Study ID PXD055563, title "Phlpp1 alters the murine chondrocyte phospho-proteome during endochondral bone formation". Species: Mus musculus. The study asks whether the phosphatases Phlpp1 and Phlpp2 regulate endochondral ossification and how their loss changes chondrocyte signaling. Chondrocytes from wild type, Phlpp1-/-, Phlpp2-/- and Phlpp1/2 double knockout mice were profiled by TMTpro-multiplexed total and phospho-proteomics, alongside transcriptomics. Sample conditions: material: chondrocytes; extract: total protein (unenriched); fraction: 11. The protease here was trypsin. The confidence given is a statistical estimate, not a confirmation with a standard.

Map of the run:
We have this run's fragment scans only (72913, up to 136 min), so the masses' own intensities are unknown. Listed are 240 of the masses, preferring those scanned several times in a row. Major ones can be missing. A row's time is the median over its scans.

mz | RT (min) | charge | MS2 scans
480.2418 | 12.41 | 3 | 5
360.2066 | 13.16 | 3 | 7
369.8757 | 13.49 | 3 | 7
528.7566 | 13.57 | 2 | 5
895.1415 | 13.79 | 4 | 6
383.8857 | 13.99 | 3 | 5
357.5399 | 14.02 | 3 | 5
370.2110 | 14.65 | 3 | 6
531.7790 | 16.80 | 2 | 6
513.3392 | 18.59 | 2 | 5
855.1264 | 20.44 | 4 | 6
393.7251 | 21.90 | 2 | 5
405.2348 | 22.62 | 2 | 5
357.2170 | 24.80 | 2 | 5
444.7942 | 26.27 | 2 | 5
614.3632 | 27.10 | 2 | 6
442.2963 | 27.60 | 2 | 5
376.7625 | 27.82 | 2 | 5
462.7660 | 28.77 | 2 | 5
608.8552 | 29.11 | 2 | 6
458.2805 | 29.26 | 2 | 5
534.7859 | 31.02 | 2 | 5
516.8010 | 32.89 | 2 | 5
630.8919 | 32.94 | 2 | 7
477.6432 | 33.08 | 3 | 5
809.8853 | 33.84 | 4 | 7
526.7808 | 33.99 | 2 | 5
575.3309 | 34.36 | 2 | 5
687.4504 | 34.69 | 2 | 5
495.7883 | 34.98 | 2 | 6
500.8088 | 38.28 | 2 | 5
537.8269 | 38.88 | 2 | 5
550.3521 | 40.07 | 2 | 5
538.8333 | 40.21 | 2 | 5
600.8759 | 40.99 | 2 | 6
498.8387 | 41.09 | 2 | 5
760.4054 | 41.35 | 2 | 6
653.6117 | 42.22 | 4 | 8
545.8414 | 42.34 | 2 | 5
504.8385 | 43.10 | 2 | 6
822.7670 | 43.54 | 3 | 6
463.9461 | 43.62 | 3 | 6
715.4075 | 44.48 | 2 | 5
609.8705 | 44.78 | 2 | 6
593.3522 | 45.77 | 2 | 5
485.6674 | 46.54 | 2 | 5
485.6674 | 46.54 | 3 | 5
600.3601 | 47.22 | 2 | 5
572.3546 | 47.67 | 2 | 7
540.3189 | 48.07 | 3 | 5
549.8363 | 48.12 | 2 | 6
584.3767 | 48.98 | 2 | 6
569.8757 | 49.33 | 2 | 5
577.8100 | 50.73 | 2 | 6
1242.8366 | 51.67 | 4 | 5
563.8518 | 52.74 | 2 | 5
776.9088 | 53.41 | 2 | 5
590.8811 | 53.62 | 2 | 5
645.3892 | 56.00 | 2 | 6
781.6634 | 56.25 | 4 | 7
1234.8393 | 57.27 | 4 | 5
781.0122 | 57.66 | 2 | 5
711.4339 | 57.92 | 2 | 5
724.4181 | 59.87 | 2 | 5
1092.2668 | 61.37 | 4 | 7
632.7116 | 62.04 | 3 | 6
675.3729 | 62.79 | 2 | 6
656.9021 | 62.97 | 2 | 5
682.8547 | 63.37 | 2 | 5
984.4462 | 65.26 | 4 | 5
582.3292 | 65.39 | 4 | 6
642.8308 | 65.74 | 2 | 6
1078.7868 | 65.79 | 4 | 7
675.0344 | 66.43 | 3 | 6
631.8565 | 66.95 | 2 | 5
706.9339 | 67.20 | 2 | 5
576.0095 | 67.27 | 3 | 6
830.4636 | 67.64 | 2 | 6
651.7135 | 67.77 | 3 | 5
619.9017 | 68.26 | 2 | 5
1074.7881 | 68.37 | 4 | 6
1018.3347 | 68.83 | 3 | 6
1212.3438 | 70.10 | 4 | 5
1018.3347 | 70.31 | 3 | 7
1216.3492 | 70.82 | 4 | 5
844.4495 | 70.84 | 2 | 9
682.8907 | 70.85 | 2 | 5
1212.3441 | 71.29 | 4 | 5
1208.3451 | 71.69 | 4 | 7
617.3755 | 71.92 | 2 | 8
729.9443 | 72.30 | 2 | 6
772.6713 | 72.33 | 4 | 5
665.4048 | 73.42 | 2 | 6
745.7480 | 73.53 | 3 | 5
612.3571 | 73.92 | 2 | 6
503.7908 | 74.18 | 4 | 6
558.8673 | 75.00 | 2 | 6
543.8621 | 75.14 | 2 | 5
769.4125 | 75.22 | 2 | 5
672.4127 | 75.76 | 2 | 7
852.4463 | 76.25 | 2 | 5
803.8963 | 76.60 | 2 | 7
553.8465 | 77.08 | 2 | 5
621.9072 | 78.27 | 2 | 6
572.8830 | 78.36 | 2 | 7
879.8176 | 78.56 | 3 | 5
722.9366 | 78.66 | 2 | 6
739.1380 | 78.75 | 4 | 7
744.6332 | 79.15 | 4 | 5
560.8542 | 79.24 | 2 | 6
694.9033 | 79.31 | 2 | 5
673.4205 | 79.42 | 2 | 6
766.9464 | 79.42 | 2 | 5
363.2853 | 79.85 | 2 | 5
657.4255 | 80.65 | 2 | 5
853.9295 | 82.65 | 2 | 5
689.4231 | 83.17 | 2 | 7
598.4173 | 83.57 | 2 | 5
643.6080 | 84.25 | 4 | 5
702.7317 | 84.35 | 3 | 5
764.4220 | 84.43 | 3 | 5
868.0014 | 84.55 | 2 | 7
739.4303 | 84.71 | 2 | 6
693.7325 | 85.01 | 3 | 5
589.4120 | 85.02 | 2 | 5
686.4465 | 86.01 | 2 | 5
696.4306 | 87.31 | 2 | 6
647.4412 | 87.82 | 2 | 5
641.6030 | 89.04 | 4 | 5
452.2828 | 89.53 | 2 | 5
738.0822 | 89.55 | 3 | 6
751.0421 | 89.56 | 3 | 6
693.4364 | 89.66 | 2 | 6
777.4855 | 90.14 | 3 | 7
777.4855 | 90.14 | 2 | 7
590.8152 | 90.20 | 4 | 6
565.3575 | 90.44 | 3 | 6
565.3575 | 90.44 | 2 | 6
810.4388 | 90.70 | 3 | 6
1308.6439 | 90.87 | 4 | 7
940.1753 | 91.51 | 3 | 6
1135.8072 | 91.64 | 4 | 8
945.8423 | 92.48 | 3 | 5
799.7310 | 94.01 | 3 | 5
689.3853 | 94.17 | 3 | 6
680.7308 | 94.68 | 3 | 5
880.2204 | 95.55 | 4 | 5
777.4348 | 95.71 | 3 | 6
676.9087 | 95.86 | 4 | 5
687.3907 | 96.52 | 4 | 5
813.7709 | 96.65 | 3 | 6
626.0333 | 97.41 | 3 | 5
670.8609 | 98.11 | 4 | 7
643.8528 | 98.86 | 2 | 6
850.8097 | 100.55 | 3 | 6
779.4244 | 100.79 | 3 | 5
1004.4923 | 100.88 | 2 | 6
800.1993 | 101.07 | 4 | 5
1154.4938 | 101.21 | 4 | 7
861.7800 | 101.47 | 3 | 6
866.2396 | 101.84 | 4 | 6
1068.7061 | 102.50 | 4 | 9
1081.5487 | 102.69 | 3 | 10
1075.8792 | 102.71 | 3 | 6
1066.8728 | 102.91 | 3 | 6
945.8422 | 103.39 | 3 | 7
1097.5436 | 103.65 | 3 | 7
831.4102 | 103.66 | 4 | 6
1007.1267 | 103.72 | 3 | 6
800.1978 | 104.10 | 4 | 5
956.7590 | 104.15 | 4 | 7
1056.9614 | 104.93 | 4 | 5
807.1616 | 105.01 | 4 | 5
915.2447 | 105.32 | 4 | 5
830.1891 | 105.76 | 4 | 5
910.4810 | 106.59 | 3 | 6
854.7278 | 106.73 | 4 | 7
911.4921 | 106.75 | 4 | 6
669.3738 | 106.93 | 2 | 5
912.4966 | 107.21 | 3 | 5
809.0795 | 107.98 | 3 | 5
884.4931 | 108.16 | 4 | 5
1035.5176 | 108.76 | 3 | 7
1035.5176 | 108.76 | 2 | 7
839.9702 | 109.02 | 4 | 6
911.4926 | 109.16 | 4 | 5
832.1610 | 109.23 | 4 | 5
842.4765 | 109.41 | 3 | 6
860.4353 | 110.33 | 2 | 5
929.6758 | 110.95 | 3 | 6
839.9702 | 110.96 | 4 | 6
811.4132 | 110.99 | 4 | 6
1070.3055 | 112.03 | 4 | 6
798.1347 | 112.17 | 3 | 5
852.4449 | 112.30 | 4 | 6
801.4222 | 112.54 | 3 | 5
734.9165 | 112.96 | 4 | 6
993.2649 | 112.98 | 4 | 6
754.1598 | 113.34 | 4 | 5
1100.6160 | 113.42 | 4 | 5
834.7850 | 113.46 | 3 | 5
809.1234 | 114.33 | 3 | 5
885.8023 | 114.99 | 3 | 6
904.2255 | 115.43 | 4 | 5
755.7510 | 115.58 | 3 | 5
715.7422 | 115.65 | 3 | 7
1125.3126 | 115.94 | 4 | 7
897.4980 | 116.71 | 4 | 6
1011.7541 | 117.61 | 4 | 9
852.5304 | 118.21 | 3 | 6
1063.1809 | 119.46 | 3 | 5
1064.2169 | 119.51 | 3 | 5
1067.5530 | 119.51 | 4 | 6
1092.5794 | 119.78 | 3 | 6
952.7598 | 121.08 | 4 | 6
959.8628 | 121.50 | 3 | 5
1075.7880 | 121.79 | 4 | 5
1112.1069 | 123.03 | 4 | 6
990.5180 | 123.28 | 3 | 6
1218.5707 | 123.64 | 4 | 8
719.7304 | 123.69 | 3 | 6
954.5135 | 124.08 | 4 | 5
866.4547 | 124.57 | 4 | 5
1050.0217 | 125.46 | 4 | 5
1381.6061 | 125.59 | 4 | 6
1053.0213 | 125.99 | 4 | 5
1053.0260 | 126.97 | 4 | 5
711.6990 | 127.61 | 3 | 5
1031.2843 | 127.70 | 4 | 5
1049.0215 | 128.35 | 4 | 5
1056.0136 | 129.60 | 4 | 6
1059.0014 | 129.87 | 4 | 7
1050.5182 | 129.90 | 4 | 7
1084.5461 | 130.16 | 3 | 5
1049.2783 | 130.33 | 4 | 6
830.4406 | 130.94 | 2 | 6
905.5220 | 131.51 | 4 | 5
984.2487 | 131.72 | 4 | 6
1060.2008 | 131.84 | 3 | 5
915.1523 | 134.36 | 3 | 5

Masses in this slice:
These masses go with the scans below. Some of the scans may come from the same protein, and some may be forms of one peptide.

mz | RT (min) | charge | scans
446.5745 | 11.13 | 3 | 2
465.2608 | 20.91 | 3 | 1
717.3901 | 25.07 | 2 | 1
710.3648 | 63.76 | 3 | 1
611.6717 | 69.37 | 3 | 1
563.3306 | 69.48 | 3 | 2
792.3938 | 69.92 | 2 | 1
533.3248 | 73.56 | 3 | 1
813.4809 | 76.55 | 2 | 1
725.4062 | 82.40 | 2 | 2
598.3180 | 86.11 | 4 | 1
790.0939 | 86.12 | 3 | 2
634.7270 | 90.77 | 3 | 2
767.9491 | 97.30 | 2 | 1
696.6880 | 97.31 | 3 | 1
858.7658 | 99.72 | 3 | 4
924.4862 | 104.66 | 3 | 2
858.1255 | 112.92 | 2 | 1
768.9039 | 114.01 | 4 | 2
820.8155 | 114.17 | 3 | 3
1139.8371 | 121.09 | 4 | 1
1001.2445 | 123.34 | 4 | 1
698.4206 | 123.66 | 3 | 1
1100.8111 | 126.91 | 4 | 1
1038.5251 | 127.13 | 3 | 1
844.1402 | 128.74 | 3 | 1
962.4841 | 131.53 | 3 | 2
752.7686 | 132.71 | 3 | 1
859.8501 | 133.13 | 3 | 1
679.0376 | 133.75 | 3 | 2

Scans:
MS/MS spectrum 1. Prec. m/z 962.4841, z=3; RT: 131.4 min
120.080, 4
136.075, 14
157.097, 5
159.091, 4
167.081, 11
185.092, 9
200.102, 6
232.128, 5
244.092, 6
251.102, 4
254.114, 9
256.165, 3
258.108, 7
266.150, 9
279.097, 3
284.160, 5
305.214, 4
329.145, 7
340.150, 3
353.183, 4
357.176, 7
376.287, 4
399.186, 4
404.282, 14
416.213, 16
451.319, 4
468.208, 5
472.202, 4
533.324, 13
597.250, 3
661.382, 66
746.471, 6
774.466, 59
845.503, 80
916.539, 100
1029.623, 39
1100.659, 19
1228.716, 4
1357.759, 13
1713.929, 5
Labelled peaks: 232.128 is y2 +VN; 416.213 is y4 +PS; 404.282 is b1 +[+304.2071]-V; 533.324 is b2 +E; 661.382 is b3 +Q; 774.466 is b4 +I; 845.503 is b5 +A; 916.539 is b6 +A; 1029.623 is b7 +I; 1100.659 is b8 +A; 1228.716 is b9 +Q; 1357.759 is b10 +E; 1713.929 is b13 +LNE; 399.186 is y4-NH3; 376.287 is a1; 746.471 is a4; 157.097 is SP-CO internal; 167.081 is SP-H2O internal; 185.092 is SP internal; 200.102 is AQ internal; 244.092 is NE internal; 251.102 is DY-CO internal; 256.165 is IAA internal; 258.108 is EQ internal; 266.150 is PSV-H2O internal; 279.097 is DY internal; 284.160 is PSV internal; 329.145 is AQE internal; 357.176 is ELN internal; 472.202 is NELD internal; 136.075 is Y immonium; 305.214 is cleaved tag
Peptide call: [+304.2071]-VEQIAAIAQELNELDYYDSPSVN
Probability: 99%
Also possible: none in contention
Source protein: Alpha-actinin-1 (Actn1, Q7TPR4)

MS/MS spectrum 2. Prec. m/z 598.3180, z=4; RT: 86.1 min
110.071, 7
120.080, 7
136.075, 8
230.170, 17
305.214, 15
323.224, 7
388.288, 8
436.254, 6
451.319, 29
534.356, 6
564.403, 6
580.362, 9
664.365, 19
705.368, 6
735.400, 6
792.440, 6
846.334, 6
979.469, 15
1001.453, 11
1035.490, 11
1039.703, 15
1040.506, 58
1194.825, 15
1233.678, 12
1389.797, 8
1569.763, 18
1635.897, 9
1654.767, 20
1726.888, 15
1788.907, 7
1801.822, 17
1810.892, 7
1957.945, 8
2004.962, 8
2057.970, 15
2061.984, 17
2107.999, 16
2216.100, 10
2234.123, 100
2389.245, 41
Labelled peaks: 451.319 is y1 +K[+304.2071]; 580.362 is y2 +E; 792.440 is y4 +PD; 1389.797 is y10; 1726.888 is y13 +AED[+21.9819]; 436.254 is b1 +[+304.2071]-M; 664.365 is b3 +LD; 735.400 is b4 +A; 1001.453 is b6 +ED[+21.9819]; 1810.892 is b14; 305.214 is cleaved tag
Peptide call: [+304.2071]-MLDAEDIVGTARPDEK[+304.2071] with a sodium ion in place of a proton (+21.982 Da); the site is not settled
Probability: 40%
Also possible: none in contention
Source protein: Alpha-actinin-1 (Actn1, Q7TPR4), if the peptide is right

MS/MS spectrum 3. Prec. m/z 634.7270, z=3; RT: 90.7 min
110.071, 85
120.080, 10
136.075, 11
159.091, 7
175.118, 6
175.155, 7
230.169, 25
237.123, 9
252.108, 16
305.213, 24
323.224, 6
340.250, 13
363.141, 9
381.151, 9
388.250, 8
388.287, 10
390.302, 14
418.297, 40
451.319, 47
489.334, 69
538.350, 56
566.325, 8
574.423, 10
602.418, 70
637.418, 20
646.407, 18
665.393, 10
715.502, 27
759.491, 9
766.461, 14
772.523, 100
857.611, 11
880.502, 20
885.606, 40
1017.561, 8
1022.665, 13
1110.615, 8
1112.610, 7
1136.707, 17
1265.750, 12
Labelled peaks: 451.319 is y1 +K[+304.2071]; 538.350 is y2 +S; 637.418 is y3 +V; 766.461 is y4 +E; 880.502 is y5 +N; 1017.561 is y6 +H; 418.297 is b1 +[+304.2071]-L; 489.334 is b2 +A; 602.418 is b3 +I; 715.502 is b4 +L; 772.523 is b5 +G; 885.606 is b6 +I; 1022.665 is b7 +H; 1136.707 is b8 +N; 1265.750 is b9 +E; 390.302 is a1; 574.423 is a3; 857.611 is a6; 252.108 is HN internal; 363.141 is HNE-H2O internal; 381.151 is HNE internal; 110.071 is H immonium; 305.213 is cleaved tag
Peptide call: [+304.2071]-LAILGIHNEVSK[+304.2071]
Probability: 99%
Also possible: none in contention
Source protein: Alpha-actinin-1 (Actn1, Q7TPR4)

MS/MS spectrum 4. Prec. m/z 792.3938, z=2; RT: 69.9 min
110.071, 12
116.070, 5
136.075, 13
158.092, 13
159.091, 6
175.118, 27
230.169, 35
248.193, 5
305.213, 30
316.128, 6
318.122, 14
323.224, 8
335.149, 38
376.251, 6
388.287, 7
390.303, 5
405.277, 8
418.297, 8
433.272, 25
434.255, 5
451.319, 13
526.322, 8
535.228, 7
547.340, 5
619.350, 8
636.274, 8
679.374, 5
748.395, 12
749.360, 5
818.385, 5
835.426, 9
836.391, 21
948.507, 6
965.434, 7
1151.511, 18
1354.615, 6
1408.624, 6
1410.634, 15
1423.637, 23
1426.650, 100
Labelled peaks: 175.118 is y1 +R; 335.149 is y2 +C[+57.0215]; 535.228 is y4 +AE; 636.274 is y5 +T; 749.360 is y6 +L; 836.391 is y7 +S; 965.434 is y8 +E; 1151.511 is y9 +W; 433.272 is b1 +[+304.2071]-Q; 619.350 is b2 +W; 748.395 is b3 +E; 835.426 is b4 +S; 948.507 is b5 +L; 158.092 is y1-NH3; 318.122 is y2-NH3; 405.277 is a1; 316.128 is WE internal; 159.091 is W immonium; 305.213 is cleaved tag
Peptide call: [+304.2071]-QWESLTAEC[+57.0215]R
Probability: 99%
Also possible: none in contention
Source protein: Proteasome adapter and scaffold protein ECM29 (Ecpas, Q6PDI5)

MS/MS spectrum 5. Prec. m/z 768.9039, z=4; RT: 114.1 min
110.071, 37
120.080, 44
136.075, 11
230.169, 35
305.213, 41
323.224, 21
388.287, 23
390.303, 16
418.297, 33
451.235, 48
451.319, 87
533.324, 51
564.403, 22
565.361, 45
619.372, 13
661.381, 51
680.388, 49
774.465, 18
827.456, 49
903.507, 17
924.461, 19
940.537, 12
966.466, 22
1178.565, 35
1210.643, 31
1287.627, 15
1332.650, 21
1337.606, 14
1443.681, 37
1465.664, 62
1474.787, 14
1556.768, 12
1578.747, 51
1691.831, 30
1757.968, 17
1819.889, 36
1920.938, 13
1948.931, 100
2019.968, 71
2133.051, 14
Labelled peaks: no ion series assigned
Peptide call: not identified

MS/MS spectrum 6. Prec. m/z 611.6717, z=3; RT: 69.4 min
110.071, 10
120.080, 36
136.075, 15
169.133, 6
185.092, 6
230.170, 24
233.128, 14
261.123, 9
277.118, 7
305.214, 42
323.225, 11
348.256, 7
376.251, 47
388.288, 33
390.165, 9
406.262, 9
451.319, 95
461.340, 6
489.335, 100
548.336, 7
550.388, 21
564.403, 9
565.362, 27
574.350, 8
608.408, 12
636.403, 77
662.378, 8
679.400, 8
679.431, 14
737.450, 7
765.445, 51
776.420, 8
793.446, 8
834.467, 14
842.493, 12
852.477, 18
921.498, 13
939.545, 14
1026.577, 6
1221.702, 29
Labelled peaks: 451.319 is y1 +K[+304.2071]; 565.362 is y2 +N; 679.400 is y3 +N; 793.446 is y4 +N; 376.251 is b1 +[+304.2071]-A; 489.335 is b2 +L; 636.403 is b3 +F; 765.445 is b4 +E; 852.477 is b5 +S; 548.336 is y2-NH3; 662.378 is y3-NH3; 776.420 is y4-NH3; 834.467 is b5-H2O; 921.498 is b6-H2O; 348.256 is a1; 461.340 is a2; 608.408 is a3; 737.450 is a4; 277.118 is FE internal; 120.080 is F immonium; 305.214 is cleaved tag
Peptide call: [+304.2071]-ALFESSTNNNK[+304.2071]
Probability: 99%
Also possible: none in contention
Source protein: Unconventional myosin-VI (Myo6, Q64331)

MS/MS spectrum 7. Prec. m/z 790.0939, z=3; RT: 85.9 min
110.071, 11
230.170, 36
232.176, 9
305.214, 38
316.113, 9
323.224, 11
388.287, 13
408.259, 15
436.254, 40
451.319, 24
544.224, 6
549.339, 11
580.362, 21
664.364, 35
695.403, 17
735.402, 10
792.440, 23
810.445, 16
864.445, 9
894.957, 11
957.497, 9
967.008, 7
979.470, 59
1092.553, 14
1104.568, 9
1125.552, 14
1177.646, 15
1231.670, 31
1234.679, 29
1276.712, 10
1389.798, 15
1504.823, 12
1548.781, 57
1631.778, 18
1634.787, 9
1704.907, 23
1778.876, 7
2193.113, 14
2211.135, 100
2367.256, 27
Labelled peaks: 451.319 is y1 +K[+304.2071]; 580.362 is y2 +E; 792.440 is y4 +PD; 1177.646 is y8; 1276.712 is y9 +V; 1389.798 is y10 +I; 1504.823 is y11 +D; 1704.907 is y13 +AE; 967.008 is y15(2+) +LD; 436.254 is b1 +[+304.2071]-M; 549.339 is b2 +L; 664.364 is b3 +D; 735.402 is b4 +A; 864.445 is b5 +E; 979.470 is b6 +D; 1092.553 is b7 +I; 894.957 is b14(2+); 408.259 is a1; 316.113 is DAE internal; 305.214 is cleaved tag
Peptide call: [+304.2071]-MLDAEDIVGTARPDEK[+304.2071]
Probability: 99%
Also possible: none in contention
Source protein: Alpha-actinin-1 (Actn1, Q7TPR4)

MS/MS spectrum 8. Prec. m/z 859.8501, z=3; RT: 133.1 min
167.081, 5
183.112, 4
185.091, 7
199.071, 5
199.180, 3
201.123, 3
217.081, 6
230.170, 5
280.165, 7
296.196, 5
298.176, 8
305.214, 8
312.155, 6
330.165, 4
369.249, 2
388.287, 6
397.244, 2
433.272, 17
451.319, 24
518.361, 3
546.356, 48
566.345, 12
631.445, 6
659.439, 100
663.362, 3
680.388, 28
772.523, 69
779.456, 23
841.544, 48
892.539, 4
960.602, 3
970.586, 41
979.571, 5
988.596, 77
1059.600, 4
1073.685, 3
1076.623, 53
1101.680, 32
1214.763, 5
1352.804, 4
Labelled peaks: 451.319 is y1 +K[+304.2071]; 566.345 is y2 +D; 680.388 is y3 +N; 779.456 is y4 +V; 892.539 is y5 +I; 979.571 is y6 +S; 1076.623 is y7 +P; 433.272 is b1 +[+304.2071]-Q; 546.356 is b2 +I; 659.439 is b3 +I; 772.523 is b4 +I; 988.596 is b6 +SE; 1101.680 is b7 +I; 1214.763 is b8 +I; 663.362 is y3-NH3; 1059.600 is y7-NH3; 841.544 is b5-H2O; 970.586 is b6-H2O; 518.361 is a2; 631.445 is a3; 960.602 is a6; 1073.685 is a7; 167.081 is PS-H2O internal; 183.112 is IS-H2O internal; 185.091 is PS internal; 199.071 is SE-H2O internal; 201.123 is IS internal; 217.081 is SE internal; 280.165 is SLP-H2O internal; 298.176 is SLP internal; 312.155 is ISE-H2O internal; 330.165 is ISE internal; 397.244 is PSIV internal; 305.214 is cleaved tag
Peptide call: [+304.2071]-QIIISEIISSLPSIVNDK[+304.2071]
Probability: 99%
Also possible: none in contention
Source protein: Pumilio homolog 3 (Pum3, Q8BKS9)

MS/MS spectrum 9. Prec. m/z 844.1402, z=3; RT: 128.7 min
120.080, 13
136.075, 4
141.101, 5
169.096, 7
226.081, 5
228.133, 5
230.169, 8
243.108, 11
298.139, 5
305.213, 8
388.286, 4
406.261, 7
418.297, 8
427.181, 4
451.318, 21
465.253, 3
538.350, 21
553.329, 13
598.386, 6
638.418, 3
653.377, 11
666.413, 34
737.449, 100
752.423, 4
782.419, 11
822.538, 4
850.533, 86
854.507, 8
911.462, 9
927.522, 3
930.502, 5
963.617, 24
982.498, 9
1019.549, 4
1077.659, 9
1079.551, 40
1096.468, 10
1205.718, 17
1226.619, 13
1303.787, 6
Labelled peaks: 451.318 is y1 +K[+304.2071]; 538.350 is y2 +S; 653.377 is y3 +D; 782.419 is y4 +E; 911.462 is y5 +E; 982.498 is y6 +A; 1079.551 is y7 +P; 1226.619 is y8 +F; 406.261 is b1 +[+304.2071]-T; 553.329 is b2 +F; 666.413 is b3 +L; 737.449 is b4 +A; 850.533 is b5 +L; 963.617 is b6 +I; 1077.659 is b7 +N; 1205.718 is b8 +Q; 638.418 is a3; 822.538 is a5; 141.101 is PA-CO internal; 169.096 is PA internal; 228.133 is IN internal; 243.108 is NQ internal; 298.139 is PAE internal; 427.181 is PAEE internal; 120.080 is F immonium; 305.213 is cleaved tag
Peptide call: [+304.2071]-TFLALINQVFPAEEDSK[+304.2071]
Probability: 99%
Also possible: none in contention
Source protein: Unconventional myosin-VI (Myo6, Q64331)

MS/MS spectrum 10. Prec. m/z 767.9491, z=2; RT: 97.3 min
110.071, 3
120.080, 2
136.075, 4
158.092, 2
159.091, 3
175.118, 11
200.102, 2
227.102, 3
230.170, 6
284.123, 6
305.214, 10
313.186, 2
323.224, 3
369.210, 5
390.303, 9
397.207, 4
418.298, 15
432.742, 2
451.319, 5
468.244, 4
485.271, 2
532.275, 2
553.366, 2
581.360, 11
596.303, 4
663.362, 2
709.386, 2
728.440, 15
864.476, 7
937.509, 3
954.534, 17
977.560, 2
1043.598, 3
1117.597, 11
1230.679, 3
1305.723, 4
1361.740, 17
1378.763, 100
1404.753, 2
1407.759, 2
Labelled peaks: 175.118 is y1 +R; 728.440 is y7; 954.534 is y9 +PE; 1117.597 is y10 +Y; 418.298 is b1 +[+304.2071]-L; 581.360 is b2 +Y; 864.476 is b5 +PEG; 977.560 is b6 +L; 158.092 is y1-NH3; 937.509 is y9-NH3; 390.303 is a1; 553.366 is a2; 284.123 is PEG internal; 313.186 is LAQ internal; 397.207 is PEGL internal; 468.244 is PEGLA internal; 596.303 is PEGLAQ internal; 136.075 is Y immonium; 305.214 is cleaved tag
Peptide call: [+304.2071]-LYPEGLAQLAR
Probability: 99%
Also possible: none in contention
Source protein: V-type proton ATPase subunit d 1 (Atp6v0d1, P51863)

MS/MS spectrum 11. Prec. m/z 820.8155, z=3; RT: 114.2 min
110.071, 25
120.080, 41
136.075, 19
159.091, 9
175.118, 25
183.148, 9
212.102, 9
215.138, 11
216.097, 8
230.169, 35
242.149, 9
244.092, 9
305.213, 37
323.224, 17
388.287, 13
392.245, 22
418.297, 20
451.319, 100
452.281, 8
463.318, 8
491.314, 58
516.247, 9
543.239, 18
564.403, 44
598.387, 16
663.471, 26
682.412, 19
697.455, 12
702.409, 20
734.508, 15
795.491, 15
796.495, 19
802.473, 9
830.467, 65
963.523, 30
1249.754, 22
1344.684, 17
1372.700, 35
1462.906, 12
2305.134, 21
Labelled peaks: 451.319 is y1 +K[+304.2071]; 564.403 is y2 +L; 663.471 is y3 +V; 734.508 is y4 +A; 392.245 is b1 +[+304.2071]-S; 491.314 is b2 +V; 702.409 is b4 +PN; 830.467 is b5 +Q; 1372.700 is b10; 463.318 is a2; 802.473 is a5; 212.102 is PN internal; 216.097 is TN internal; 242.149 is LQ internal; 244.092 is NE internal; 543.239 is PTTNE internal; 305.213 is cleaved tag
Peptide call: [+304.2071]-SVPNQPTTNEILQAVLK[+304.2071]
Probability: 99%
Also possible: none in contention
Source protein: Proteasome adapter and scaffold protein ECM29 (Ecpas, Q6PDI5)

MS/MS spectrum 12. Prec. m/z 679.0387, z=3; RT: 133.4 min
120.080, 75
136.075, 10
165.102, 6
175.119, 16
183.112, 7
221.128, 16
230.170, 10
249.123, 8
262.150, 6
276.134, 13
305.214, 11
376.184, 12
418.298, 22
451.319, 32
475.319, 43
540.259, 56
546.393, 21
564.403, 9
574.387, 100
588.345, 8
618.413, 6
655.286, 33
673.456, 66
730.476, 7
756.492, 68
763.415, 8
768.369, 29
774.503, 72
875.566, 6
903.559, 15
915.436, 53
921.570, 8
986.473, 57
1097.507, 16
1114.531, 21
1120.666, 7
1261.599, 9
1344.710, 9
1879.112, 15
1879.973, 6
Labelled peaks: 175.119 is y1 +R; 262.150 is y2 +S; 540.259 is y4 +FM; 655.286 is y5 +D; 768.369 is y6 +I; 915.436 is y7 +F; 986.473 is y8 +A; 1114.531 is y9 +Q; 1261.599 is y10 +F; 418.298 is b1 +[+304.2071]-L; 475.319 is b2 +G; 574.387 is b3 +V; 673.456 is b4 +V; 774.503 is b5 +T; 921.570 is b6 +F; 1120.666 is b8 +QA; 1097.507 is y9-NH3; 756.492 is b5-H2O; 903.559 is b6-H2O; 546.393 is a3; 221.128 is TF-CO internal; 249.123 is TF internal; 276.134 is FQ internal; 376.184 is FID internal; 120.080 is F immonium; 305.214 is cleaved tag
Peptide call: [+304.2071]-LGVVTFQAFIDFMSR
Probability: 99%
Also possible: none in contention
Source protein: Alpha-actinin-1 (Actn1, Q7TPR4)

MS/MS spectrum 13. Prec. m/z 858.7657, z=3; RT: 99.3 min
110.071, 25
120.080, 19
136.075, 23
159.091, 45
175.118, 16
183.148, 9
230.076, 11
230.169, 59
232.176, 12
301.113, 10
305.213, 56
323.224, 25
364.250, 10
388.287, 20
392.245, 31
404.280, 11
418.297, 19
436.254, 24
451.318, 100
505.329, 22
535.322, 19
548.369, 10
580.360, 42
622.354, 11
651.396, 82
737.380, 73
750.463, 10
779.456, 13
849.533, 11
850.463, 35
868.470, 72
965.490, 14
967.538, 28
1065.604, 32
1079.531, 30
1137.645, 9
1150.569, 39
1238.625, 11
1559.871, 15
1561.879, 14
Labelled peaks: 451.318 is y1 +K[+304.2071]; 580.360 is y2 +E; 651.396 is y3 +A; 779.456 is y4 +Q; 1238.625 is y8; 436.254 is b1 +[+304.2071]-M; 535.322 is b2 +V; 622.354 is b3 +S; 737.380 is b4 +D; 850.463 is b5 +I; 965.490 is b6 +N[+0.9840]; 1079.531 is b7 +N; 1150.569 is b8 +A; 230.076 is N[+0.9840]N internal; 301.113 is N[+0.9840]NA internal; 159.091 is W immonium; 305.213 is cleaved tag
Peptide call: [+304.2071]-MVSDIN[+0.9840]NAWGC[+57.0215]LEQAEK[+304.2071]
Probability: 95%
Also possible: none in contention
Source protein: Alpha-actinin-1 (Actn1, Q7TPR4)

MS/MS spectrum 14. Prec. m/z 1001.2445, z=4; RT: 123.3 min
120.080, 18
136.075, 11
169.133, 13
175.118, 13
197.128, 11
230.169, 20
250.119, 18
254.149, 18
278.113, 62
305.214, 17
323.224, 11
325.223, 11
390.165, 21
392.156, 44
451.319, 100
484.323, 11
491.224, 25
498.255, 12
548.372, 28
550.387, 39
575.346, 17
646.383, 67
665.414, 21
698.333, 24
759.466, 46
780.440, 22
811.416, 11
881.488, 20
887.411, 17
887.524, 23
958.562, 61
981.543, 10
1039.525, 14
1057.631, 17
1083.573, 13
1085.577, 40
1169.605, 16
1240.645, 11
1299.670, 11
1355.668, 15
Labelled peaks: 451.319 is y1 +K[+304.2071]; 550.387 is y2 +V; 665.414 is y3 +D; 780.440 is y4 +D; 881.488 is y5 +T; 1085.577 is y7 +GF; 1299.670 is y9 +DV; 278.113 is b2 +NY; 392.156 is b3 +N; 491.224 is b4 +V; 250.119 is a2; 169.133 is VP-CO internal; 197.128 is VP internal; 254.149 is PVG internal; 390.165 is PYE internal; 498.255 is PDSVV internal; 120.080 is F immonium; 136.075 is Y immonium; 305.214 is cleaved tag
Peptide call: NYNVPYEPDSVVMAEAPVGVETDLIDVGFTDDVK[+304.2071]
Probability: 90%
Also possible: none in contention
Source protein: IST1 homolog (Ist1, Q9CX00)

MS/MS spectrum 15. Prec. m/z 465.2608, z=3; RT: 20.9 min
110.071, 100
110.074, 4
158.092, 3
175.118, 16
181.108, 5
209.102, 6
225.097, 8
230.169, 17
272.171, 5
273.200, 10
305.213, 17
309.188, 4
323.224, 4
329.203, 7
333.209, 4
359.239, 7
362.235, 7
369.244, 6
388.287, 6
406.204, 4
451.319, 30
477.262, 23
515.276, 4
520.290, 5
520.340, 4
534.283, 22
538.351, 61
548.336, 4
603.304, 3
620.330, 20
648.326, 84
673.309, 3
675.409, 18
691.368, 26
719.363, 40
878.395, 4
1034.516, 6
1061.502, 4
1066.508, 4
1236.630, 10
Labelled peaks: 451.319 is y1 +K[+304.2071]; 538.351 is y2 +S; 675.409 is y3 +H; 362.235 is b1 +[+304.2071]-G; 477.262 is b2 +D; 534.283 is b3 +G; 648.326 is b4 +N; 719.363 is b5 +A; 520.340 is y2-H2O; 329.203 is y3-H2O(2+); 620.330 is a4; 691.368 is a5; 181.108 is AH-CO internal; 209.102 is AH internal; 225.097 is HS internal; 110.071 is H immonium; 305.213 is cleaved tag
Peptide call: [+304.2071]-GDGNAHSK[+304.2071]
Probability: 99%
Also possible: none in contention
Source protein: Pumilio homolog 3 (Pum3, Q8BKS9)

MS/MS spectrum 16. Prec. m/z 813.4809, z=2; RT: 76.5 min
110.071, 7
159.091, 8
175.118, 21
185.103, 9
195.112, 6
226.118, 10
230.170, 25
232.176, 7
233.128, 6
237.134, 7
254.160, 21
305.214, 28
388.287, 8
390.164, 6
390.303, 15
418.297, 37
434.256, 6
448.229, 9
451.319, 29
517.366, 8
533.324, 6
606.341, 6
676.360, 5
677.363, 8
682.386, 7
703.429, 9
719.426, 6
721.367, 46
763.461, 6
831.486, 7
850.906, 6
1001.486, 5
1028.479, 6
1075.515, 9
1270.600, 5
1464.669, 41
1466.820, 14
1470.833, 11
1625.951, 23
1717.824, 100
Labelled peaks: 451.319 is y1 +K[+304.2071]; 682.386 is y3 +C[+57.0215]A; 418.297 is b1 +[+304.2071]-I; 517.366 is b2 +V; 703.429 is b4 +AD; 831.486 is b5 +Q; 390.303 is a1; 1625.951 is parent; 305.214 is cleaved tag
Peptide call: [+304.2071]-IVADQLC[+57.0215]AK[+304.2071]
Probability: 99%
Also possible: none in contention
Source protein: IST1 homolog (Ist1, Q9CX00)
Further peaks fit a co-eluting peptide: [+304.2071]-EATDPRPYEAENAIESWR [z=3] - 175.118 is y1; 448.229 is y3; 606.341 is b3; 721.367 is b4; 1075.515 is y9; 1464.669 is y12; 1717.824 is y14

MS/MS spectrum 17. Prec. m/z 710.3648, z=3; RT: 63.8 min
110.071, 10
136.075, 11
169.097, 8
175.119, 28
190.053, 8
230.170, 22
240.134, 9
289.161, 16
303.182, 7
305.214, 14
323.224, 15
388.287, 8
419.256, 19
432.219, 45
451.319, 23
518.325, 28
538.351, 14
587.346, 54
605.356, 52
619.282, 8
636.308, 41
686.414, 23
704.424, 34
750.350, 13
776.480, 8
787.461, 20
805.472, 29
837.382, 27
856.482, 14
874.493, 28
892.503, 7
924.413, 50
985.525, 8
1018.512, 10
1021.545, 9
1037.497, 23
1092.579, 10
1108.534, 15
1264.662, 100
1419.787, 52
Labelled peaks: 175.119 is y1 +R; 289.161 is y2 +N; 636.308 is y5 +PSY; 750.350 is y6 +N; 837.382 is y7 +S; 924.413 is y8 +S; 1037.497 is y9 +L; 1108.534 is y10 +A; 419.256 is b1 +[+304.2071]-N; 518.325 is b2 +V; 605.356 is b3 +S; 704.424 is b4 +V; 805.472 is b5 +T; 892.503 is b6 +S; 1021.545 is b7 +E; 1092.579 is b8 +A; 587.346 is b3-H2O; 686.414 is b4-H2O; 787.461 is b5-H2O; 874.493 is b6-H2O; 136.075 is Y immonium; 305.214 is cleaved tag
Peptide call: [+304.2071]-NVSVTSEALSSNPSYNR
Probability: 99%
Also possible: none in contention
Source protein: Selenocysteine insertion sequence-binding protein 2 (Secisbp2, Q3U1C4)

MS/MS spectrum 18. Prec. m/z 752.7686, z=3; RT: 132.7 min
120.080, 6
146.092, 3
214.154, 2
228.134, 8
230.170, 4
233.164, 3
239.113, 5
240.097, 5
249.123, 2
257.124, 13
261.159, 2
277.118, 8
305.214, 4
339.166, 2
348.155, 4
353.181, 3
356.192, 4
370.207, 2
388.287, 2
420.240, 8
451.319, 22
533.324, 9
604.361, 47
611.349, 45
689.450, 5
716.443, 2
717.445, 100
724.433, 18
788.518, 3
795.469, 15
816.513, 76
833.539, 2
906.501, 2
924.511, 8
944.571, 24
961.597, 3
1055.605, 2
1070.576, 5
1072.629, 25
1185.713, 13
Labelled peaks: 451.319 is y1 +K[+304.2071]; 611.349 is y2 +C[+57.0215]; 724.433 is y3 +L; 795.469 is y4 +A; 924.511 is y5 +E; 420.240 is b1 +[+304.2071]-D; 533.324 is b2 +I; 604.361 is b3 +A; 717.445 is b4 +L; 816.513 is b5 +V; 944.571 is b6 +Q; 1072.629 is b7 +Q; 1185.713 is b8 +L; 906.501 is y5-H2O; 1055.605 is b7-NH3; 689.450 is a4; 788.518 is a5; 228.134 is VQ internal; 233.164 is LF-CO internal; 249.123 is FE-CO internal; 257.124 is QQ internal; 261.159 is LF internal; 277.118 is FE internal; 348.155 is FEA internal; 356.192 is VQQ internal; 370.207 is QQL internal; 120.080 is F immonium; 305.214 is cleaved tag
Peptide call: [+304.2071]-DIALVQQLFEALC[+57.0215]K[+304.2071]
Probability: 99%
Also possible: none in contention
Source protein: Proteasome adapter and scaffold protein ECM29 (Ecpas, Q6PDI5)

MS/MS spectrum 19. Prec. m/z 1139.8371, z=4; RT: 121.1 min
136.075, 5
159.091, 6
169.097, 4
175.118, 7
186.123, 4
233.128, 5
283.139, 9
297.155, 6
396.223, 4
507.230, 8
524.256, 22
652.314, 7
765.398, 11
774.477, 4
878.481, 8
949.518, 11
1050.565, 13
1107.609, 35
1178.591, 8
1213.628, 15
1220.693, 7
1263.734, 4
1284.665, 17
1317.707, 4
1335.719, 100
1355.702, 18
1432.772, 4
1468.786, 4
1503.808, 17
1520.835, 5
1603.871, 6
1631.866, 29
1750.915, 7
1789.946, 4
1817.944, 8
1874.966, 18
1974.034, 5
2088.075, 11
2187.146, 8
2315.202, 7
Labelled peaks: 175.118 is y1 +R; 524.256 is y4 +PHD; 652.314 is y5 +Q; 765.398 is y6 +L; 878.481 is y7 +L; 949.518 is y8 +A; 1050.565 is y9 +T; 1213.628 is y10 +Y; 1284.665 is y11 +A; 1355.702 is y12 +A; 1468.786 is y13 +L; 1750.915 is y16 +PAN; 774.477 is b4; 1107.609 is b7 +AFD; 1220.693 is b8 +L; 1335.719 is b9 +D; 1432.772 is b10 +P; 1503.808 is b11 +A; 1631.866 is b12 +Q; 1817.944 is b13 +W; 1874.966 is b14 +G; 1974.034 is b15 +V; 2088.075 is b16 +N; 2187.146 is b17 +V; 2315.202 is b18 +Q; 507.230 is y4-NH3; 1317.707 is b9-H2O; 1603.871 is a12; 1789.946 is a13; 169.097 is PA internal; 283.139 is PAN internal; 297.155 is PAQ internal; 396.223 is PANL internal; 136.075 is Y immonium; 159.091 is W immonium
Peptide call: [+304.2071]-RALEAFDLDPAQWGVNVQPYSGSPANLAAYTALLQPHDR
Probability: 99%
Also possible: none in contention
Source protein: Serine hydroxymethyltransferase, mitochondrial (Shmt2, Q9CZN7)

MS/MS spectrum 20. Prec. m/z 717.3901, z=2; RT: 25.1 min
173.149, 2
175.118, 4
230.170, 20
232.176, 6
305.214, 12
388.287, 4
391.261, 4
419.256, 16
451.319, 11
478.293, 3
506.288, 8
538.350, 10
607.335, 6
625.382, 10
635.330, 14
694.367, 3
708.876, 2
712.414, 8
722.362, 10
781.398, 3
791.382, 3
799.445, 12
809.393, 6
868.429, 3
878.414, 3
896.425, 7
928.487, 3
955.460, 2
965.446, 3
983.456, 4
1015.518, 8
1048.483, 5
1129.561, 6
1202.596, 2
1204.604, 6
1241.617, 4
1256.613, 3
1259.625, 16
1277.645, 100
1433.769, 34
Labelled peaks: 451.319 is y1 +K[+304.2071]; 538.350 is y2 +S; 625.382 is y3 +S; 712.414 is y4 +S; 799.445 is y5 +S; 928.487 is y6 +E; 1015.518 is y7 +S; 419.256 is b1 +[+304.2071]-N; 506.288 is b2 +S; 635.330 is b3 +E; 722.362 is b4 +S; 809.393 is b5 +S; 896.425 is b6 +S; 983.456 is b7 +S; 791.382 is b5-H2O; 878.414 is b6-H2O; 965.446 is b7-H2O; 391.261 is a1; 478.293 is a2; 607.335 is a3; 694.367 is a4; 781.398 is a5; 868.429 is a6; 955.460 is a7; 708.876 is parent-NH3(2+); 1433.769 is parent; 305.214 is cleaved tag
Peptide call: [+304.2071]-NSESSSSK[+304.2071]
Probability: 99%
Also possible: none in contention
Source protein: Pumilio homolog 3 (Pum3, Q8BKS9)

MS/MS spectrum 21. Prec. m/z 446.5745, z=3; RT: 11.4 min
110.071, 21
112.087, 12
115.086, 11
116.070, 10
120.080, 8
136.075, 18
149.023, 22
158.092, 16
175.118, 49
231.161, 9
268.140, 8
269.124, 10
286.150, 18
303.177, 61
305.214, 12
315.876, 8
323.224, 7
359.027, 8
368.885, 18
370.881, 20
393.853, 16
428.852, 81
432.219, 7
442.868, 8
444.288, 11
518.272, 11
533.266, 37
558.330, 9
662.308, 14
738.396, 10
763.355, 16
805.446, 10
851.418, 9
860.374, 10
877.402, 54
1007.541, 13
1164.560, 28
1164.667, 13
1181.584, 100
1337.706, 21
Labelled peaks: 175.118 is y1 +R; 303.177 is y2 +Q; 432.219 is y3 +E; 533.266 is y4 +T; 662.308 is y5 +E; 763.355 is y6 +T; 877.402 is y7 +N; 231.161 is b1(2+) +[+304.2071]-R; 805.446 is b4 +NTE; 518.272 is b6(2+) +TE; 158.092 is y1-NH3; 286.150 is y2-NH3; 860.374 is y7-NH3; 558.330 is b2-NH3; 1337.706 is parent; 112.087 is R-NH3 immonium; 305.214 is cleaved tag
Peptide call: [+304.2071]-RNTETEQR
Probability: 99%
Also possible: none in contention
Source protein: Unconventional myosin-VI (Myo6, Q64331)

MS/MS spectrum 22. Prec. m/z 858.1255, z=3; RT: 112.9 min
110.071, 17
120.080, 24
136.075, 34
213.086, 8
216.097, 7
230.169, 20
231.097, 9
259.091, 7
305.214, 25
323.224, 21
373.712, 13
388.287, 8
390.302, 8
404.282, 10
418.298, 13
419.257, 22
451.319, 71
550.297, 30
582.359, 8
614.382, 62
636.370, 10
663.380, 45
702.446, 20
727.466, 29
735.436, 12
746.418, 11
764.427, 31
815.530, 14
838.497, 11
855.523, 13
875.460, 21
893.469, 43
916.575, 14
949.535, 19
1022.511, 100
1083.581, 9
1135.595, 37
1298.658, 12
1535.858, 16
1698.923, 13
Labelled peaks: 451.319 is y1 +K[+304.2071]; 614.382 is y2 +Y; 727.466 is y3 +L; 855.523 is y4 +Q; 419.257 is b1 +[+304.2071]-N; 550.297 is b2 +M; 663.380 is b3 +L; 764.427 is b4 +T; 893.469 is b5 +E; 1022.511 is b6 +E; 1135.595 is b7 +L; 1298.658 is b8 +Y; 838.497 is y4-NH3; 746.418 is b4-H2O; 875.460 is b5-H2O; 213.086 is TE-H2O internal; 216.097 is NT internal; 231.097 is TE internal; 259.091 is EE internal; 120.080 is F immonium; 136.075 is Y immonium; 305.214 is cleaved tag
Peptide call: [+304.2071]-NMLTEELYGNTFQLYK[+304.2071]
Probability: 99%
Also possible: none in contention
Source protein: Pumilio homolog 3 (Pum3, Q8BKS9)

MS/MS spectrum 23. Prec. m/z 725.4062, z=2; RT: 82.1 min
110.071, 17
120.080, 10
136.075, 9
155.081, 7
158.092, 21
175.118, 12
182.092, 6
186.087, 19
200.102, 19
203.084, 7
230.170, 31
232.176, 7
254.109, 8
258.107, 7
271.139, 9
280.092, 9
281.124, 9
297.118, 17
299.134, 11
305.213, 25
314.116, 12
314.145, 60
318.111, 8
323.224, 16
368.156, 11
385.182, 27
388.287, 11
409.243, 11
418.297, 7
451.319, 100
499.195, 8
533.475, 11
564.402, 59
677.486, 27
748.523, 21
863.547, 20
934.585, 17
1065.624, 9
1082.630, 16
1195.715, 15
Labelled peaks: 451.319 is y1 +K[+304.2071]; 564.402 is y2 +L; 677.486 is y3 +L; 748.523 is y4 +A; 863.547 is y5 +D; 934.585 is y6 +A; 1065.624 is y7 +M; 186.087 is b2 +NA; 314.145 is b3 +Q; 385.182 is b4 +A; 297.118 is b3-NH3; 368.156 is b4-NH3; 499.195 is b5-NH3; 158.092 is a2; 200.102 is AQ internal; 203.084 is AM internal; 258.107 is ADA internal; 271.139 is AQA internal; 318.111 is MAD internal; 305.213 is cleaved tag
Peptide call: NAQAMADALLK[+304.2071]
Probability: 99%
Also possible: none in contention
Source protein: Serine hydroxymethyltransferase, mitochondrial (Shmt2, Q9CZN7)

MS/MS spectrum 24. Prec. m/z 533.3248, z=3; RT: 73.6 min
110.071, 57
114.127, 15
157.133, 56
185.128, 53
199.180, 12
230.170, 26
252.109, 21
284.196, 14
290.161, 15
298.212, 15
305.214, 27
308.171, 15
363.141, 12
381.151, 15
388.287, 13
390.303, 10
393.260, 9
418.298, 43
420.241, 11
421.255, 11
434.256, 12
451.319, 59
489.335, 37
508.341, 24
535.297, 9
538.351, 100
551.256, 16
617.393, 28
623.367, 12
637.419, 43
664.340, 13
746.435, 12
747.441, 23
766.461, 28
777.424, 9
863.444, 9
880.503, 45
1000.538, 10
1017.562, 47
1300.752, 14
Against scan 3, this peptide measures about 304.21 Da lighter. Recurring here: that scan's y1, y2, y3, y4, y5 and y6. Moved by the same mass: scan 3's b2 to 185.128, b3 to 298.212.
Labelled peaks: 451.319 is y1 +K[+304.2071]; 538.351 is y2 +S; 637.419 is y3 +V; 766.461 is y4 +E; 880.503 is y5 +N; 1017.562 is y6 +H; 1300.752 is y9 +LGI; 434.256 is y9(3+); 185.128 is b2 +LA; 298.212 is b3 +I; 1000.538 is y6-NH3; 157.133 is a2; 252.109 is HN internal; 284.196 is ILG internal; 308.171 is GIH internal; 363.141 is HNE-H2O internal; 381.151 is HNE internal; 421.255 is LGIH internal; 110.071 is H immonium; 305.214 is cleaved tag
Peptide call: LAILGIHNEVSK[+304.2071]
Probability: 99%
Also possible: none in contention
Source protein: Alpha-actinin-1 (Actn1, Q7TPR4)

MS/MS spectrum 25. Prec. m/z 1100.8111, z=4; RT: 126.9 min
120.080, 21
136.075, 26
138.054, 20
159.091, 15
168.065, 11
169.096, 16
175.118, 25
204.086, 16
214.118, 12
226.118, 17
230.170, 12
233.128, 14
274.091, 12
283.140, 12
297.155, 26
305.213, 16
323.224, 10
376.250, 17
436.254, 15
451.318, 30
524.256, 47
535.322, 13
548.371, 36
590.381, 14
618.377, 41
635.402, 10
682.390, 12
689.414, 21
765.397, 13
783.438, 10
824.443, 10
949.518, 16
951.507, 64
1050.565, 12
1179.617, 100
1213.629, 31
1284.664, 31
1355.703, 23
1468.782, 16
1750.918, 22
Relative to scan 19, the neutral mass is about 156.10 Da lighter. Shared peaks include that scan's y6, y8, y9, y10, y11, y12, y13 and y16. Moved by the same mass: that scan's b4 to 618.377 (b3 here), b7 to 951.507 (b6 here), b9 to 1179.617 (b8 here).
Labelled peaks: 175.118 is y1 +R; 524.256 is y4 +PHD; 765.397 is y6 +LQ; 949.518 is y8 +AL; 1050.565 is y9 +T; 1213.629 is y10 +Y; 1284.664 is y11 +A; 1355.703 is y12 +A; 1468.782 is y13 +L; 1750.918 is y16 +PAN; 376.250 is b1 +[+304.2071]-A; 618.377 is b3 +LE; 689.414 is b4 +A; 951.507 is b6 +FD; 1179.617 is b8 +LD; 590.381 is a3; 169.096 is PA internal; 214.118 is VN internal; 226.118 is QP internal; 283.140 is PAN internal; 297.155 is PAQ internal; 120.080 is F immonium; 136.075 is Y immonium; 159.091 is W immonium; 305.213 is cleaved tag
Peptide call: [+304.2071]-ALEAFDLDPAQWGVNVQPYSGSPANLAAYTALLQPHDR
Probability: 90%
Also possible: none in contention
Source protein: Serine hydroxymethyltransferase, mitochondrial (Shmt2, Q9CZN7)

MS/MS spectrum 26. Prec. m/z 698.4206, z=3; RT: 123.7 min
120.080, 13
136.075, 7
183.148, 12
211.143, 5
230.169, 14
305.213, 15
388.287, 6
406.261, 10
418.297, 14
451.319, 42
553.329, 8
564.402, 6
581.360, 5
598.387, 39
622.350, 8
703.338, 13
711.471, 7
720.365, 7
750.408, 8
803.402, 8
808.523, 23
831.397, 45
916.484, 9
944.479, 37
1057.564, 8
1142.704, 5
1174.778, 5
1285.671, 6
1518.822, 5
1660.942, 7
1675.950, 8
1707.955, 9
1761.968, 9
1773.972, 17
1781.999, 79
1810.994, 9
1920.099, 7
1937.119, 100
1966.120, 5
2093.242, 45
Labelled peaks: no ion series assigned
Peptide call: unidentified

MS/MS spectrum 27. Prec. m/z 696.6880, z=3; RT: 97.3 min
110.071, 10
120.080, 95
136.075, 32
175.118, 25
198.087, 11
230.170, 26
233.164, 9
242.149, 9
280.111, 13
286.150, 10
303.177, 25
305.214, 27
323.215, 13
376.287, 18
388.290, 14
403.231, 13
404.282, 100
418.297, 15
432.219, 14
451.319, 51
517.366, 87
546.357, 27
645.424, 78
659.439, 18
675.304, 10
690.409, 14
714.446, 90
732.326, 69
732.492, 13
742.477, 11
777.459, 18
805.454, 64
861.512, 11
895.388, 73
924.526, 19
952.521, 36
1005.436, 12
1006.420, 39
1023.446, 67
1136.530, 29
Labelled peaks: 175.118 is y1 +R; 303.177 is y2 +Q; 432.219 is y3 +E; 675.304 is y5 +NE; 732.326 is y6 +G; 895.388 is y7 +Y; 1023.446 is y8 +Q; 1136.530 is y9 +I; 404.282 is b1 +[+304.2071]-V; 517.366 is b2 +I; 645.424 is b3 +Q; 805.454 is b4 +C[+57.0215]; 952.521 is b5 +F; 286.150 is y2-NH3; 1005.436 is y8-H2O; 1006.420 is y8-NH3; 376.287 is a1; 777.459 is a4; 924.526 is a5; 242.149 is IQ internal; 120.080 is F immonium; 136.075 is Y immonium; 305.214 is cleaved tag
Peptide call: [+304.2071]-VIQC[+57.0215]FIQYGNEEQR
Probability: 99%
Also possible: none in contention
Source protein: Pumilio homolog 3 (Pum3, Q8BKS9)

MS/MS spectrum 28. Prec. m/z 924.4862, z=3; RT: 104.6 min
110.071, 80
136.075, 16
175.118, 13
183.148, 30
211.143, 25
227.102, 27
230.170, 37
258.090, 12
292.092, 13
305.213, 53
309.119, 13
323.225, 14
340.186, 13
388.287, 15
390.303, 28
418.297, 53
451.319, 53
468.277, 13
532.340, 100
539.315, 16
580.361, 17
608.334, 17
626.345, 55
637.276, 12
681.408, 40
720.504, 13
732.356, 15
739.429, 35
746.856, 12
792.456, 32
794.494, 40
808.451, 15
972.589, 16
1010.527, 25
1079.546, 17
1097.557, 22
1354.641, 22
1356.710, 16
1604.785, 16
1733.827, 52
Labelled peaks: 451.319 is y1 +K[+304.2071]; 580.361 is y2 +E; 681.408 is y3 +T; 794.494 is y4 +L; 418.297 is b1 +[+304.2071]-I; 532.340 is b2 +N; 792.456 is b4 +PY; 1010.527 is b6 +MS; 1097.557 is b7 +S; 1354.641 is b9 +PC[+57.0215]; 1604.785 is b11 +HI; 1733.827 is b12 +E; 1079.546 is b7-H2O; 390.303 is a1; 258.090 is PC[+57.0215] internal; 637.276 is PC[+57.0215]HIE internal; 110.071 is H immonium; 136.075 is Y immonium; 305.213 is cleaved tag
Peptide call: [+304.2071]-INPYMSSPC[+57.0215]HIEMILTEK[+304.2071]
Probability: 99%
Also possible: none in contention
Source protein: Large ribosomal subunit protein uL22 (Rpl17, Q9CPR4)

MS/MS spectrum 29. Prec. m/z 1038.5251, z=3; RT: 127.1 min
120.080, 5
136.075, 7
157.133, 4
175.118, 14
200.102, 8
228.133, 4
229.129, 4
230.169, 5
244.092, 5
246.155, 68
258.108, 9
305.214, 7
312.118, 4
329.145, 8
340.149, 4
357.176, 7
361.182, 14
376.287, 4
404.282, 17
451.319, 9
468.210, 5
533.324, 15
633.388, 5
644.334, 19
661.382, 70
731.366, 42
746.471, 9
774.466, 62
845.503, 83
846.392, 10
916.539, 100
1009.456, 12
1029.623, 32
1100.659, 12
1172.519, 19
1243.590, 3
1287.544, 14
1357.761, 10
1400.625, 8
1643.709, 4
Relative to scan 1, the neutral mass is about 228.12 Da heavier. Shared peaks include that scan's b2, b3, b4, b5, b6, b7, b8 and b10. Shifted by that mass: scan 1's y4 to 644.334 (y6 here).
Labelled peaks: 175.118 is y1 +R; 246.155 is y2 +A; 361.182 is y3 +N[+0.9840]; 644.334 is y6 +PSV; 731.366 is y7 +S; 846.392 is y8 +D; 1009.456 is y9 +Y; 1172.519 is y10 +Y; 1287.544 is y11 +D; 1400.625 is y12 +L; 1643.709 is y14 +NE; 404.282 is b1 +[+304.2071]-V; 533.324 is b2 +E; 661.382 is b3 +Q; 774.466 is b4 +I; 845.503 is b5 +A; 916.539 is b6 +A; 1029.623 is b7 +I; 1100.659 is b8 +A; 1357.761 is b10 +QE; 229.129 is y2-NH3; 376.287 is a1; 633.388 is a3; 746.471 is a4; 200.102 is AQ internal; 228.133 is LN internal; 244.092 is NE internal; 258.108 is EQ internal; 329.145 is AQE internal; 357.176 is ELN internal; 136.075 is Y immonium; 305.214 is cleaved tag
Peptide call: [+304.2071]-VEQIAAIAQELNELDYYDSPSVN[+0.9840]AR
Probability: 99%
Also possible: none in contention
Source protein: Alpha-actinin-1 (Actn1, Q7TPR4)

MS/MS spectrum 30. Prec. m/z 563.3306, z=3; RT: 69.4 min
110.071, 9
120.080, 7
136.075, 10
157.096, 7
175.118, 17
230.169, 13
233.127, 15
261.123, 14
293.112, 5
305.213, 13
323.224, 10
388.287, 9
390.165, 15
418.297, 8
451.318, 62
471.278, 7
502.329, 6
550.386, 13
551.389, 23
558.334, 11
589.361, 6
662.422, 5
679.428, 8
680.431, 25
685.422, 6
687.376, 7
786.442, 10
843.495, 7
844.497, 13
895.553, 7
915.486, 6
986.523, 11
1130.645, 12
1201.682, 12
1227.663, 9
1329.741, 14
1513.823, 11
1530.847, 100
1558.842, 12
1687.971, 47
Labelled peaks: 175.118 is y1 +R; 558.334 is y5; 687.376 is y6 +E; 786.442 is y7 +V; 915.486 is y8 +E; 986.523 is y9 +A; 1227.663 is y11 +IQ; 1130.645 is b7; 1201.682 is b8 +A; 1329.741 is b9 +Q; 1687.971 is parent; 305.213 is cleaved tag
Peptide call: [+304.2071]-RIQAEVEAQLAR
Probability: 99%
Also possible: none in contention
Source protein: Unconventional myosin-VI (Myo6, Q64331)

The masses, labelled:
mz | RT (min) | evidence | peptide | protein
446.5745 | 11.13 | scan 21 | [+304.2071]-RNTETEQR | Myo6
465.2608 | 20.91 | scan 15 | [+304.2071]-GDGNAHSK[+304.2071] | Pum3
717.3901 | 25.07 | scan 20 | [+304.2071]-NSESSSSK[+304.2071] | Pum3
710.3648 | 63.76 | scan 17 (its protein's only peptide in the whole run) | [+304.2071]-NVSVTSEALSSNPSYNR | Secisbp2 (rests on one peptide)
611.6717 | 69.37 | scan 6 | [+304.2071]-ALFESSTNNNK[+304.2071] | Myo6
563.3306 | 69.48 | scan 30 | [+304.2071]-RIQAEVEAQLAR | Myo6
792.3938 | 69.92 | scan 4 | [+304.2071]-QWESLTAEC[+57.0215]R | Ecpas
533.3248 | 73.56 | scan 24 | LAILGIHNEVSK[+304.2071] | Actn1
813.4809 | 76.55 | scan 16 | [+304.2071]-IVADQLC[+57.0215]AK[+304.2071] | Ist1
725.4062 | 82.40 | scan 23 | NAQAMADALLK[+304.2071] | Shmt2
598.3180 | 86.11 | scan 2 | [+304.2071]-MLDAEDIVGTARPDEK[+304.2071] with a sodium ion in place of a proton (+21.982 Da) (unlocalised) (only a guess) | Actn1, if the peptide is right
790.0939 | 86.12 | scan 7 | [+304.2071]-MLDAEDIVGTARPDEK[+304.2071] | Actn1
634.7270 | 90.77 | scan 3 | [+304.2071]-LAILGIHNEVSK[+304.2071] | Actn1
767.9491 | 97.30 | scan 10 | [+304.2071]-LYPEGLAQLAR | Atp6v0d1
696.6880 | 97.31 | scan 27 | [+304.2071]-VIQC[+57.0215]FIQYGNEEQR | Pum3
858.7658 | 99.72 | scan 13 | [+304.2071]-MVSDIN[+0.9840]NAWGC[+57.0215]LEQAEK[+304.2071] | Actn1
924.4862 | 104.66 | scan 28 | [+304.2071]-INPYMSSPC[+57.0215]HIEMILTEK[+304.2071] | Rpl17
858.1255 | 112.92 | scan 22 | [+304.2071]-NMLTEELYGNTFQLYK[+304.2071] | Pum3
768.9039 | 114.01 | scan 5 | unlabelled | -
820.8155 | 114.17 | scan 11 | [+304.2071]-SVPNQPTTNEILQAVLK[+304.2071] | Ecpas
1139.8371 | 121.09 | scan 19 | [+304.2071]-RALEAFDLDPAQWGVNVQPYSGSPANLAAYTALLQPHDR | Shmt2
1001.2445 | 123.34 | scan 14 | NYNVPYEPDSVVMAEAPVGVETDLIDVGFTDDVK[+304.2071] | Ist1
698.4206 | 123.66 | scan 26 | unlabelled | -
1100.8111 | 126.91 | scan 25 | [+304.2071]-ALEAFDLDPAQWGVNVQPYSGSPANLAAYTALLQPHDR | Shmt2
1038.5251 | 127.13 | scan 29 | [+304.2071]-VEQIAAIAQELNELDYYDSPSVN[+0.9840]AR | Actn1
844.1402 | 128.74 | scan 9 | [+304.2071]-TFLALINQVFPAEEDSK[+304.2071] | Myo6
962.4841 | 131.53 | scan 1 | [+304.2071]-VEQIAAIAQELNELDYYDSPSVN | Actn1
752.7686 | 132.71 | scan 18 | [+304.2071]-DIALVQQLFEALC[+57.0215]K[+304.2071] | Ecpas
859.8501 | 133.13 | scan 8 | [+304.2071]-QIIISEIISSLPSIVNDK[+304.2071] | Pum3
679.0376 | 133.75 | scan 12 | [+304.2071]-LGVVTFQAFIDFMSR | Actn1

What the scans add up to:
- Scans 1, 3, 7, 12, 13, 24 and 29: 6 peptides of Alpha-actinin-1 (Actn1, Q7TPR4). These scans cover residues 221-236, 360-376, 451-475, 566-577 and 804-818 of its 892 residues. Scan 2 may belong here too.
- Scans 4, 11 and 18: 3 peptides of Proteasome adapter and scaffold protein ECM29 (Ecpas, Q6PDI5). These scans cover residues 432-445, 1601-1617 and 1798-1807 of its 1840 residues.
- Scans 6, 9, 21 and 30: 4 peptides of Unconventional myosin-VI (Myo6, Q64331). These scans cover residues 40-56, 619-629, 980-991 and 1099-1106 of its 1262 residues.
- Scans 8, 15, 20, 22 and 27: 5 peptides of Pumilio homolog 3 (Pum3, Q8BKS9). These scans cover residues 26-33, 181-194, 268-283, 418-435 and 464-471 of its 647 residues.
- Scans 14 and 16: 2 peptides of IST1 homolog (Ist1, Q9CX00). These scans cover residues 119-127 and 172-205 of its 362 residues.
- Scans 19, 23 and 25: 3 peptides of Serine hydroxymethyltransferase, mitochondrial (Shmt2, Q9CZN7). These scans cover residues 122-160 and 357-367 of its 504 residues.